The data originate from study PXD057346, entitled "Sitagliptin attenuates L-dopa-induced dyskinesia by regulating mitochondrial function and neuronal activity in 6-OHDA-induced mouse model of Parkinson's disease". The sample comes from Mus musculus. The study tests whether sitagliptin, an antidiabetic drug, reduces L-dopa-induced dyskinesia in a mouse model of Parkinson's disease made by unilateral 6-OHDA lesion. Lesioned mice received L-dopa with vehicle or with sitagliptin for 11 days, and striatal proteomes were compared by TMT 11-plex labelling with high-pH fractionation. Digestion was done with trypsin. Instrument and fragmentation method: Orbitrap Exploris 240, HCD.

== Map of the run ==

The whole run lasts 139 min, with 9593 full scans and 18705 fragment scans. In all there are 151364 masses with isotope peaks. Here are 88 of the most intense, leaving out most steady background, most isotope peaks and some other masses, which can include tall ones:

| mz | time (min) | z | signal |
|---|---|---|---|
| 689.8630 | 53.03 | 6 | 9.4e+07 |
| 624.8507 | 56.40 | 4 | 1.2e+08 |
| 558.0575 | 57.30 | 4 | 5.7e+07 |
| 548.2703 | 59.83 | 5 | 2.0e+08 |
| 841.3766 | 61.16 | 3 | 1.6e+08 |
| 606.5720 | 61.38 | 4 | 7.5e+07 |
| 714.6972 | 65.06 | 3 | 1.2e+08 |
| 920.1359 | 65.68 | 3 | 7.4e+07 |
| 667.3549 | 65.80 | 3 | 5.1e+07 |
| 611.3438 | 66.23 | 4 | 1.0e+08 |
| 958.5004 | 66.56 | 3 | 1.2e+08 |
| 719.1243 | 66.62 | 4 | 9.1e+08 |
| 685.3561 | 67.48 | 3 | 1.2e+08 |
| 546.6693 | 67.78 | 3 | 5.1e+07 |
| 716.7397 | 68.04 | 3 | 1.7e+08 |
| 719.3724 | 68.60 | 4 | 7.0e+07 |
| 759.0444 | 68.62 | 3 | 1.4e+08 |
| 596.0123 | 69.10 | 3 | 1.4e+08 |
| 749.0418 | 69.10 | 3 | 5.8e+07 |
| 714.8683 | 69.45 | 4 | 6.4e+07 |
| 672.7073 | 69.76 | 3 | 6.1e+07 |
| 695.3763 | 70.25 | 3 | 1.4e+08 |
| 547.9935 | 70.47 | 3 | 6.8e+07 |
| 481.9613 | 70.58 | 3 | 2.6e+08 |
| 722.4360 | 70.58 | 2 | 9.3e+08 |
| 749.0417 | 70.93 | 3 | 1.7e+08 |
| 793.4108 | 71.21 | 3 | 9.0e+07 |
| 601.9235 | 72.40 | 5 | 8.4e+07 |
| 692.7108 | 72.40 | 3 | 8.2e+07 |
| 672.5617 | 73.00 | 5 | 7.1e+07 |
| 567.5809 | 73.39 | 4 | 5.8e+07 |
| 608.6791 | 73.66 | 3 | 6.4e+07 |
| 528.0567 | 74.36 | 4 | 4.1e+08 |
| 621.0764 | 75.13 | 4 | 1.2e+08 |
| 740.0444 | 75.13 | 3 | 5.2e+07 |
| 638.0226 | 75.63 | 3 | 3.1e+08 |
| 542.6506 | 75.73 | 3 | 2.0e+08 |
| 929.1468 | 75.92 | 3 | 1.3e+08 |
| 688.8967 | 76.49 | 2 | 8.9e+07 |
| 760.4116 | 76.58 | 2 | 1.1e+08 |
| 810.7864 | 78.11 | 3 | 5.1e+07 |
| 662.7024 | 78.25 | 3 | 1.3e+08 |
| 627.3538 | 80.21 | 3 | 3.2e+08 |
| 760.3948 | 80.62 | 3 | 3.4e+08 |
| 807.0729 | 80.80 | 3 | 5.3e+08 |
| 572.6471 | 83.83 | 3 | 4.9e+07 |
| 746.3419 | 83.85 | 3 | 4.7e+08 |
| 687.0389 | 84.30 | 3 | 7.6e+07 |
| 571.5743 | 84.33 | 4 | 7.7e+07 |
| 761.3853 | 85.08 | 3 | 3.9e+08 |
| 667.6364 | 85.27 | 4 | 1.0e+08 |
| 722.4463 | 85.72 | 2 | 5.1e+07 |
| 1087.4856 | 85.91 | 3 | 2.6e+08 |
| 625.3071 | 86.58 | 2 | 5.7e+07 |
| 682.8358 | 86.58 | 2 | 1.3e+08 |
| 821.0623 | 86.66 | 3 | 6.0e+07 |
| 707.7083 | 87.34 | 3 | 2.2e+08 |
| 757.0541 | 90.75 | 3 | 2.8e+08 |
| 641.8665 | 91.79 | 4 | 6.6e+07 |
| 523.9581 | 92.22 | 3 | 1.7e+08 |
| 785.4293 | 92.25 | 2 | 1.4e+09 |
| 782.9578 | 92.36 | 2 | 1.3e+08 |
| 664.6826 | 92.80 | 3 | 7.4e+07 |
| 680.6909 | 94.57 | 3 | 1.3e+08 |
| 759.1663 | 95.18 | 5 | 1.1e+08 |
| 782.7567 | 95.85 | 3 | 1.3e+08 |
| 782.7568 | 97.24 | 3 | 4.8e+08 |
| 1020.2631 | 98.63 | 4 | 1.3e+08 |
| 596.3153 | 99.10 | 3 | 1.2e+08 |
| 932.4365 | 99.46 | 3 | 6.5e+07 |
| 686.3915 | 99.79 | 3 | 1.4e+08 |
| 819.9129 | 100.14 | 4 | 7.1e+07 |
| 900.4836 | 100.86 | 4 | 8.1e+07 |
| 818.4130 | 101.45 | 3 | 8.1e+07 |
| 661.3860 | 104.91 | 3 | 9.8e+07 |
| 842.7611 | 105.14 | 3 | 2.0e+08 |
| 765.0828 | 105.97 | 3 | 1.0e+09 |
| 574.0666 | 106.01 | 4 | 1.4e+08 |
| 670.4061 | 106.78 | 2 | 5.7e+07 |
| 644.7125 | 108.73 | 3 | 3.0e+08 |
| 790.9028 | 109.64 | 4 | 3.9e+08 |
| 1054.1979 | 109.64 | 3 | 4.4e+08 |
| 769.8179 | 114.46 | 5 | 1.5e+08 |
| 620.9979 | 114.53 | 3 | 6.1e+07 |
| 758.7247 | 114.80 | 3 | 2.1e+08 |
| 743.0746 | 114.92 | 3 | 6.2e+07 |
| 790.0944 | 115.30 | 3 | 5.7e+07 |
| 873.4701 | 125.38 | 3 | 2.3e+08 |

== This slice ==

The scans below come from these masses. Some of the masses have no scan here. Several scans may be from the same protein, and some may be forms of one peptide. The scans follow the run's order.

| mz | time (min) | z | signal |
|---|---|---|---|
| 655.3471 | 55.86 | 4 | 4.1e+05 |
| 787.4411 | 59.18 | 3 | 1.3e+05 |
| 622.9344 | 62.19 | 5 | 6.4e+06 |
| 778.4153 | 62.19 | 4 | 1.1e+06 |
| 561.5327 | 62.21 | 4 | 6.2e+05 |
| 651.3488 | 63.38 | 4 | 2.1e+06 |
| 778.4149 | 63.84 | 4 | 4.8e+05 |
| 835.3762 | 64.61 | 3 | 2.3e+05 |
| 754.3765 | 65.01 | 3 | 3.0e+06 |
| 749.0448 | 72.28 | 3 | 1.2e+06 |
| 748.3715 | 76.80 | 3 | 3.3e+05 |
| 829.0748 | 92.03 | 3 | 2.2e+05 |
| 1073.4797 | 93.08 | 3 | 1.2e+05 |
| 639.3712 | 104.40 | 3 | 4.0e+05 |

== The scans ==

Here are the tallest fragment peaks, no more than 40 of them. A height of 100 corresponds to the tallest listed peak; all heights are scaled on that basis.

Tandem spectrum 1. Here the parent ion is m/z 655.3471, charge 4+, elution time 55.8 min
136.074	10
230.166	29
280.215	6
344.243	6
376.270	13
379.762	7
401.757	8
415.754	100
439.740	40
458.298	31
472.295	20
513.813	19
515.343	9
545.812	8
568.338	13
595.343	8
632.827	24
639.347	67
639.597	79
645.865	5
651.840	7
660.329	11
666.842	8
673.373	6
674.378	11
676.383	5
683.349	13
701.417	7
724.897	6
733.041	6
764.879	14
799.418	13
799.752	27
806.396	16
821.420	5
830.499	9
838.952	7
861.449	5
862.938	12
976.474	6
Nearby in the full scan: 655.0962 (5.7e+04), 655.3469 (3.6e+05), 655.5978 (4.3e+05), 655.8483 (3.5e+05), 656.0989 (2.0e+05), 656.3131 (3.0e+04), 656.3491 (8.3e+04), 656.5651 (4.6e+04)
Annotation:
mz,ion
376.270,y1 +K(+229.16)
439.740,y4++ +C(+57.02)WR
632.827,y8++
683.349,y9++ +T
764.879,y10++ +Y
830.499,b4
415.754,b4++
472.295,b5++ +I
545.812,b6++ +M(+15.99)
515.343,y2-NH3
701.417,y3-NH3
861.449,y4-NH3
976.474,y5-NH3
639.347,precursor-CH4SO++++
136.074,imm(Y)
230.166,whole tag
639.597,precursor-CH4SO++++ isotope
Hits:
  (+229.16)-K(+229.16)GADIM(+15.99)YTGTLDC(+57.02)WRK(+229.16) (90%)
Source protein: ADP/ATP translocase 1 (Slc25a4, P48962)

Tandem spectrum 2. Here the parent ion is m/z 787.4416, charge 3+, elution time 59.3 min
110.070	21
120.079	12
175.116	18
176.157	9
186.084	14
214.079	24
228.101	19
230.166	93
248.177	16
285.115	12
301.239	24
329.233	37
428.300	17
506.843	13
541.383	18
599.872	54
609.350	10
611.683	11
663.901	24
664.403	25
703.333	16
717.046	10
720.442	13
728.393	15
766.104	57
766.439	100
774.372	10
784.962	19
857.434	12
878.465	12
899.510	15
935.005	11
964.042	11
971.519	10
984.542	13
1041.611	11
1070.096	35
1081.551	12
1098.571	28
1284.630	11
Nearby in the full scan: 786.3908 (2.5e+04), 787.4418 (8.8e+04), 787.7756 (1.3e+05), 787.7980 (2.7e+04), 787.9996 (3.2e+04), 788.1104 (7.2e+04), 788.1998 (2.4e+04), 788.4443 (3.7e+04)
Annotation:
mz,ion
175.116,y1 +R
329.233,b1 +(+229.16)-V
428.300,b2 +V
541.383,b3 +L
506.843,b5++ +NK(+229.16)
599.872,b7++ +AD
663.901,b8++ +Q
720.442,b9++ +I
784.962,b10++ +E
899.510,b12++ +TQ
728.393,y6-CH4SO
857.434,y7-CH4SO
1098.571,y9-CH4SO
1284.630,y11-CH4SO
301.239,a1
766.104,precursor-CH4SO+++
230.166,whole tag
664.403,b8++ isotope
766.439,precursor-CH4SO+++ isotope
Hits:
  (+229.16)-VVLNK(+229.16)ADQIETQQLM(+15.99)R (99%)
Source protein: EH domain-containing protein 3 (Ehd3, Q9QXY6) (or a close relative)

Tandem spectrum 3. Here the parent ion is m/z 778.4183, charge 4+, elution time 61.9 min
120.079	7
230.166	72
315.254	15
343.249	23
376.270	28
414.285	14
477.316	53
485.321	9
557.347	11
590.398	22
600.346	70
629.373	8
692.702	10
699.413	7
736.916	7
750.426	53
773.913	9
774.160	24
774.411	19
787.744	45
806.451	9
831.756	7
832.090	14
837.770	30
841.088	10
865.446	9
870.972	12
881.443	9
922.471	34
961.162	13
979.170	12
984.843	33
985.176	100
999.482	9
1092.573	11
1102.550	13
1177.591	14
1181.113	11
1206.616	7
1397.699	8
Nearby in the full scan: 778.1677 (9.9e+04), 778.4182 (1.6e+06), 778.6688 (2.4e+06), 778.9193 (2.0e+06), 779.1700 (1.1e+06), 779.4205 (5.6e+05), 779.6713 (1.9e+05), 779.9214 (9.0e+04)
Annotation:
mz,ion
376.270,y1 +K(+229.16)
477.316,y2 +T
590.398,y3 +L
750.426,y4 +C(+57.02)
865.446,y5 +D
922.471,y6 +G
1092.573,y8 +GL
1206.616,y9 +N
999.482,y16++
837.770,y19+++ +VGK(+229.16)
343.249,b1 +(+229.16)-L
414.285,b2 +A
485.321,b3 +A
600.346,b4 +D
699.413,b5 +V
557.347,b7++ +GK(+229.16)
629.373,b9++ +GS
736.916,b11++ +SQ
692.702,b16+++
1181.113,b19++ +LGD
787.744,b19+++
841.088,b20+++ +C(+57.02)
806.451,b12-NH3++
870.972,b13-NH3++
315.254,a1
773.913,precursor-H2O++++
774.160,precursor-NH3++++
120.079,imm(F)
230.166,whole tag
774.411,precursor-NH3++++ isotope
Hits:
  (+229.16)-LAADVGK(+229.16)GSSQREFNGLGDC(+57.02)LTK(+229.16) (99%)
Source protein: ADP/ATP translocase 1 (Slc25a4, P48962)

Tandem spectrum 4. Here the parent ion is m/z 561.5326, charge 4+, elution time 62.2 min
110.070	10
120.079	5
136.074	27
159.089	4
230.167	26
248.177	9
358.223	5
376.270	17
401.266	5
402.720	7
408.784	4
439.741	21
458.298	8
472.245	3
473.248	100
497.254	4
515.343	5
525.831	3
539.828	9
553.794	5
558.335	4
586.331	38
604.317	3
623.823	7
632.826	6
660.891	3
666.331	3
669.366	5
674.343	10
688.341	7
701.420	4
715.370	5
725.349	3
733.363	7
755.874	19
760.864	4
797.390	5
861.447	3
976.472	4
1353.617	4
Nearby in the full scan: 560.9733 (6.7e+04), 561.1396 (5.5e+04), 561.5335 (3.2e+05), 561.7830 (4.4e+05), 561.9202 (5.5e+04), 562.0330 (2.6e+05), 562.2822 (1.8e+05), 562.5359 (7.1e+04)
Compared with scan 1, this peptide measures about 375.26 Da lighter. The peaks in common include scan 1's y1, y4++ and y8++.
Annotation:
mz,ion
376.270,y1 +K(+229.16)
439.741,y4++ +C(+57.02)WR
497.254,y5++ +D
553.794,y6++ +L
604.317,y7++ +T
632.826,y8++ +G
674.343,y9++ +T(-18.01)
755.874,y10++ +Y
358.223,b2 +(+229.16)-GA
473.248,b3 +D
586.331,b4 +I
733.363,b5 +M(+15.99)
515.343,y2-NH3
701.420,y3-NH3
861.447,y4-NH3
976.472,y5-NH3
623.823,y8-H2O++
669.366,b5-CH4SO
558.335,a4
136.074,imm(Y)
159.089,imm(W)
230.167,whole tag
Hits:
  (+229.16)-GADIM(+15.99)YT(-18.01)GTLDC(+57.02)WRK(+229.16) (80%)
  (+229.16)-GADIM(+15.99)YTGT(-18.01)LDC(+57.02)WRK(+229.16) (10%)
Positional isomers that this scan does not fully resolve.
Source protein: ADP/ATP translocase 1 (Slc25a4, P48962)

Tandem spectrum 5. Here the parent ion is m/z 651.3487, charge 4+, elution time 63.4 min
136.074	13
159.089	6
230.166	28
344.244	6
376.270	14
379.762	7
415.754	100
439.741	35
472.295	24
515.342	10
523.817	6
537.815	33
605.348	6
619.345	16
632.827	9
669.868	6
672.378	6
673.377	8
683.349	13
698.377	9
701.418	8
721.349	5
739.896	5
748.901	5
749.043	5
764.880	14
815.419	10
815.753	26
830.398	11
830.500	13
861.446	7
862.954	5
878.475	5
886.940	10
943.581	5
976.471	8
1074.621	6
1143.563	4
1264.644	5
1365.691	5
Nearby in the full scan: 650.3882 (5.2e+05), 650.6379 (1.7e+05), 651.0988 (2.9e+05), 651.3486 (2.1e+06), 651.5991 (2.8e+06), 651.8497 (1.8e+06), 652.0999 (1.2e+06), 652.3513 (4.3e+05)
Compared with scan 1, this peptide measures about 15.99 Da lighter. Shared peaks include that scan's b4, b4++, b5++, y1, y4++, y8++, y9++ and y10++. Moved by the same mass, divided by the ion's charge: that scan's b6++ to 537.815.
Annotation:
mz,ion
376.270,y1 +K(+229.16)
878.475,y4 +C(+57.02)WR
439.741,y4++
1264.644,y8
632.827,y8++
1365.691,y9 +T
683.349,y9++
764.880,y10++ +Y
830.398,y11++ +M
886.940,y12++ +I
830.500,b4
415.754,b4++
943.581,b5 +I
472.295,b5++
1074.621,b6 +M
537.815,b6++
619.345,b7++ +Y
669.868,b8++ +T
698.377,b9++ +G
748.901,b10++ +T
862.954,b12++ +LD
515.342,y2-NH3
701.418,y3-NH3
861.446,y4-NH3
976.471,y5-NH3
739.896,b10-H2O++
136.074,imm(Y)
159.089,imm(W)
230.166,whole tag
Hits:
  (+229.16)-K(+229.16)GADIMYTGTLDC(+57.02)WRK(+229.16) (99%)
Source protein: ADP/ATP translocase 1 (Slc25a4, P48962)

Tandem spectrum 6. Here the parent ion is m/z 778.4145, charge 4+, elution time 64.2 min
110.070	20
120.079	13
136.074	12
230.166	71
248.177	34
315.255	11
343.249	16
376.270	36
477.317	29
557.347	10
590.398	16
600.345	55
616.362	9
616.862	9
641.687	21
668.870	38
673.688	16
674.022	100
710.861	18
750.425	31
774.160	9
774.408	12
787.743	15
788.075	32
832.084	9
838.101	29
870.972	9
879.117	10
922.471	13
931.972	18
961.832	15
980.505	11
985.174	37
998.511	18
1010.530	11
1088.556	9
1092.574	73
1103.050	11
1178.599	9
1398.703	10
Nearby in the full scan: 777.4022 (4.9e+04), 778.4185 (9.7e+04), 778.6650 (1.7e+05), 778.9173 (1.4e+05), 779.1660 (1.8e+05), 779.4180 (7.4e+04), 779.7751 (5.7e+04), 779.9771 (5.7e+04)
Same precursor as scan 3, but 2 min later. Recurring here: that scan's b7++, b19+++, y1, y2, y3, y4, y6 and y8.
Annotation:
mz,ion
376.270,y1 +K(+229.16)
477.317,y2 +T
590.398,y3 +L
750.425,y4 +C(+57.02)
922.471,y6 +GD
1092.574,y8 +GL
343.249,b1 +(+229.16)-L
600.345,b4 +AAD
557.347,b7++ +VGK(+229.16)
673.688,b15+++
787.743,b19+++
870.972,b13-NH3++
315.255,a1
774.160,precursor-NH3++++
120.079,imm(F)
230.166,whole tag
774.408,precursor-NH3++++ isotope
788.075,b19+++ isotope
Hits:
  (+229.16)-LAADVGK(+229.16)GSSQREFNGLGDC(+57.02)LTK(+229.16) (90%)
Source protein: ADP/ATP translocase 1 (Slc25a4, P48962)

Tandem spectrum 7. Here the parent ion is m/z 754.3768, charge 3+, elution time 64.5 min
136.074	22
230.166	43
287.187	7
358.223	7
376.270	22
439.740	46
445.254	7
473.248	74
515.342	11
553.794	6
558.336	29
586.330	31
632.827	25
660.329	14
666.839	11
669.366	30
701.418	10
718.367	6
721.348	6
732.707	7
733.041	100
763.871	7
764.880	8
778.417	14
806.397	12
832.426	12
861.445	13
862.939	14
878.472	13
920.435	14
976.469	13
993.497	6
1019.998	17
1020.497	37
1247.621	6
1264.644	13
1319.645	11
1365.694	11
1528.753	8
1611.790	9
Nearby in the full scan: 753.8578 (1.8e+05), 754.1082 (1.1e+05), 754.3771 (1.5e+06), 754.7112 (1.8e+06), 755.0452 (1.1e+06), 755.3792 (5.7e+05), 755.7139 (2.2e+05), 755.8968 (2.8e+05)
Relative to scan 1, this peptide measures about 357.25 Da lighter. Shared peaks include that scan's y1, y4++, y8++ and y10++. Moved by the same mass: scan 1's b4 to 473.248 (b3 here).
Annotation:
mz,ion
376.270,y1 +K(+229.16)
878.472,y4 +C(+57.02)WR
439.740,y4++
993.497,y5 +D
553.794,y6++ +L
1264.644,y8 +GT
632.827,y8++
1365.694,y9 +T
1528.753,y10 +Y
764.880,y10++
287.187,b1 +(+229.16)-G
358.223,b2 +A
473.248,b3 +D
586.330,b4 +I
515.342,y2-NH3
701.418,y3-NH3
861.445,y4-NH3
976.469,y5-NH3
1247.621,y8-NH3
1611.790,y11-CH4SO
669.366,b5-CH4SO
832.426,b6-CH4SO
1319.645,b11-CH4SO
445.254,a3
558.336,a4
733.041,precursor-CH4SO+++
136.074,imm(Y)
230.166,whole tag
Hits:
  (+229.16)-GADIM(+15.99)YTGTLDC(+57.02)WRK(+229.16) (99%)
Source protein: ADP/ATP translocase 1 (Slc25a4, P48962)

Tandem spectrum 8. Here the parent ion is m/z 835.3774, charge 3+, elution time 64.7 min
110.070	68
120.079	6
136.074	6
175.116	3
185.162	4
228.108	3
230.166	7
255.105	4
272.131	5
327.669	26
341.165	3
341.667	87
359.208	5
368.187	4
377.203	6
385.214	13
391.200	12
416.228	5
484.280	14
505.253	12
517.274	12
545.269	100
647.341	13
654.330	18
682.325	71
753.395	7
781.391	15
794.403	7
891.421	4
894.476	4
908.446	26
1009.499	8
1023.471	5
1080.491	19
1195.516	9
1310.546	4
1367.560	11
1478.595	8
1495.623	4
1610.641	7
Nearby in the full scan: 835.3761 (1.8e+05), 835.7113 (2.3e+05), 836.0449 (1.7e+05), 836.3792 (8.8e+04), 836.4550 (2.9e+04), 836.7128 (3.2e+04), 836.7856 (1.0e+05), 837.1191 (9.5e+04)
Annotation:
mz,ion
175.116,y1 +R
272.131,y2 +D(-18.01)
385.214,y3 +I
484.280,y4 +V
647.341,y5 +Y
794.403,y6 +F
908.446,y7 +N
1023.471,y8 +D
1080.491,y9 +G
1195.516,y10 +D
1310.546,y11 +D
1367.560,y12 +G
1495.623,y13 +Q
1610.641,y14 +D
359.208,b1 +(+229.16)-E
416.228,b2 +G
545.269,b3 +E
682.325,b4 +H
341.667,b4++
781.391,b5 +V
391.200,b5++
894.476,b6 +I
1009.499,b7 +D
505.253,b7++
255.105,y2-NH3
368.187,y3-NH3
891.421,y7-NH3
1478.595,y13-NH3
517.274,a3
654.330,a4
753.395,a5
110.070,imm(H)
120.079,imm(F)
136.074,imm(Y)
230.166,whole tag
Hits:
  (+229.16)-EGEHVIDQGDDGDNFYVID(-18.01)R (90%)
Source protein: cAMP-dependent protein kinase type II-beta regulatory subunit (Prkar2b, P31324)

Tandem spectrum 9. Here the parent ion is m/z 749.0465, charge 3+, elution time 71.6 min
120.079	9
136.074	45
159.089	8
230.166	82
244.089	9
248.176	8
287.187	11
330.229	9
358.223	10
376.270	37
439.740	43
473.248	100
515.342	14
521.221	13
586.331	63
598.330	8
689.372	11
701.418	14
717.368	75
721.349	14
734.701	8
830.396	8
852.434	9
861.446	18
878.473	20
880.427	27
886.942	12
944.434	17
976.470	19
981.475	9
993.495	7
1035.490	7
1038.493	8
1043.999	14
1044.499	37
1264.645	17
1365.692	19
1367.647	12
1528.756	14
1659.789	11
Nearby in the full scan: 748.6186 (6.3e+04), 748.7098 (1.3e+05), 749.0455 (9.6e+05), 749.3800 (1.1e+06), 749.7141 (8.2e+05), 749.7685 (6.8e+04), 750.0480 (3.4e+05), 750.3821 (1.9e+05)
Against scan 7, the neutral mass is about 15.99 Da lighter. Recurring here: that scan's b4, y1, y4, y4++, y5, y8, y9 and y10.
Annotation:
mz,ion
376.270,y1 +K(+229.16)
878.473,y4 +C(+57.02)WR
439.740,y4++
993.495,y5 +D
1264.645,y8 +GTL
1365.692,y9 +T
1528.756,y10 +Y
1659.789,y11 +M
830.396,y11++
886.942,y12++ +I
287.187,b1 +(+229.16)-G
358.223,b2 +A
473.248,b3 +D
586.331,b4 +I
717.368,b5 +M
880.427,b6 +Y
981.475,b7 +T
1038.493,b8 +G
1367.647,b11 +TLD
515.342,y2-NH3
701.418,y3-NH3
861.446,y4-NH3
976.470,y5-NH3
330.229,a2
689.372,a5
852.434,a6
136.074,imm(Y)
159.089,imm(W)
230.166,whole tag
Hits:
  (+229.16)-GADIMYTGTLDC(+57.02)WRK(+229.16) (99%)
Source protein: ADP/ATP translocase 1 (Slc25a4, P48962)

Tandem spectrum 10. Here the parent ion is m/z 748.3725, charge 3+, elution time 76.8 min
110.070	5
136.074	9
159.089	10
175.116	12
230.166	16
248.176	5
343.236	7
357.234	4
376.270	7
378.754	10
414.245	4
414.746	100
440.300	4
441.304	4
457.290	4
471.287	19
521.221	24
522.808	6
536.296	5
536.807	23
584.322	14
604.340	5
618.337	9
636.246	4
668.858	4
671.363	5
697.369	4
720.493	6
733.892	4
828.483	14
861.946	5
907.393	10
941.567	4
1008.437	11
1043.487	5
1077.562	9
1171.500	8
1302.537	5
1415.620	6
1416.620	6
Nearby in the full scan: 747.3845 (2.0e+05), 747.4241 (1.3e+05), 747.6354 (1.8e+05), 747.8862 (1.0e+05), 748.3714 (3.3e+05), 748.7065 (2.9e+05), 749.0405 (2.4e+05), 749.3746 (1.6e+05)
Annotation:
mz,ion
175.116,y1 +R
521.221,y3 +C(+57.02)W
636.246,y4 +D
907.393,y7 +GTL
1008.437,y8 +T
1171.500,y9 +Y
536.807,b6++
618.337,b7++ +Y
668.858,b8++ +T
697.369,b9++ +G
861.946,b12++ +TLD
136.074,imm(Y)
159.089,imm(W)
230.166,whole tag
Hits:
  (+229.16)-K(+229.16)GAD(-18.01)IM(+15.99)YTGTLDC(+57.02)WR (85%)
Source protein: ADP/ATP translocase 1 (Slc25a4, P48962)

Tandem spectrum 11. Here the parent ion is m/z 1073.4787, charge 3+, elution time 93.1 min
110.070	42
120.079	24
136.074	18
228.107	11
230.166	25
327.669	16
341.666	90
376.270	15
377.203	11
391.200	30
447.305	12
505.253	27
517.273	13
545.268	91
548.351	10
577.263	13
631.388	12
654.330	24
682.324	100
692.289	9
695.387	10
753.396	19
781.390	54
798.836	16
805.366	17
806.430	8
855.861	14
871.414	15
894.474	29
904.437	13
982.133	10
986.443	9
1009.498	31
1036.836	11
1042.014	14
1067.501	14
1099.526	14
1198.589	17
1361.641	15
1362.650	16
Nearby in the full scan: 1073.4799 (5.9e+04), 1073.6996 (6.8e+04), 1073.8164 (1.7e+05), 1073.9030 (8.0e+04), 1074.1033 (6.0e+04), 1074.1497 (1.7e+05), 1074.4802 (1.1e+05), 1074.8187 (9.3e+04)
Against scan 8, the neutral mass is about 714.30 Da heavier. The peaks in common include scan 8's b3, b4, b4++, b5, b5++, b6, b7 and b7++. Moved by the same mass: that scan's y2 to 986.443 (y8 here), y3 to 1099.526 (y9 here), y4 to 1198.589 (y10 here), y5 to 1361.641 (y11 here).
Annotation:
mz,ion
871.414,y7
986.443,y8 +D
1099.526,y9 +I
1198.589,y10 +V
1361.641,y11 +Y
545.268,b3 +(+229.16)-EGE
682.324,b4 +H
341.666,b4++
781.390,b5 +V
391.200,b5++
894.474,b6 +I
1009.498,b7 +D
505.253,b7++
798.836,b13++
855.861,b14++ +N
517.273,a3
654.330,a4
753.396,a5
110.070,imm(H)
120.079,imm(F)
136.074,imm(Y)
230.166,whole tag
1362.650,y11 isotope
Hits:
  (+229.16)-EGEHVIDQGDDGDNFYVIDRGTFDIY (90%)
Source protein: cAMP-dependent protein kinase type II-beta regulatory subunit (Prkar2b, P31324)

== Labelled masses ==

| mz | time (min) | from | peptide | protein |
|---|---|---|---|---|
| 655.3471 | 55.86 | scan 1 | (+229.16)-K(+229.16)GADIM(+15.99)YTGTLDC(+57.02)WRK(+229.16) | Slc25a4 |
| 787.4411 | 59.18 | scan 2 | (+229.16)-VVLNK(+229.16)ADQIETQQLM(+15.99)R | Ehd3 (or a close relative) |
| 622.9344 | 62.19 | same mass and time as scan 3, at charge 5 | (+229.16)-LAADVGK(+229.16)GSSQREFNGLGDC(+57.02)LTK(+229.16) | Slc25a4 |
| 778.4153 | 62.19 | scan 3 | (+229.16)-LAADVGK(+229.16)GSSQREFNGLGDC(+57.02)LTK(+229.16) | Slc25a4 |
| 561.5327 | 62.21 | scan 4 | (+229.16)-GADIM(+15.99)YT(-18.01)GTLDC(+57.02)WRK(+229.16) (site uncertain) | Slc25a4 |
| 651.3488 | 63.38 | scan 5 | (+229.16)-K(+229.16)GADIMYTGTLDC(+57.02)WRK(+229.16) | Slc25a4 |
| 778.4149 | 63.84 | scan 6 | (+229.16)-LAADVGK(+229.16)GSSQREFNGLGDC(+57.02)LTK(+229.16) | Slc25a4 |
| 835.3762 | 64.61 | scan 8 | (+229.16)-EGEHVIDQGDDGDNFYVID(-18.01)R | Prkar2b |
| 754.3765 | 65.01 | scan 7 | (+229.16)-GADIM(+15.99)YTGTLDC(+57.02)WRK(+229.16) | Slc25a4 |
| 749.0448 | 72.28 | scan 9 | (+229.16)-GADIMYTGTLDC(+57.02)WRK(+229.16) | Slc25a4 |
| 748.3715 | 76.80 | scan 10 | (+229.16)-K(+229.16)GAD(-18.01)IM(+15.99)YTGTLDC(+57.02)WR | Slc25a4 |
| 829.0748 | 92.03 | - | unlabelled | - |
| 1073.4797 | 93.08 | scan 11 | (+229.16)-EGEHVIDQGDDGDNFYVIDRGTFDIY | Prkar2b |
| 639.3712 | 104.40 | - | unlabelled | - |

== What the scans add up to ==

- Scans 1, 3, 4, 5, 6, 7, 9 and 10: 4 peptides of ADP/ATP translocase 1 (Slc25a4, P48962). These scans cover residues 141-163 and 245-260 of its 298 residues.
- Scans 8 and 11: 2 peptides of cAMP-dependent protein kinase type II-beta regulatory subunit (Prkar2b, P31324). These scans cover residues 175-200 of its 416 residues.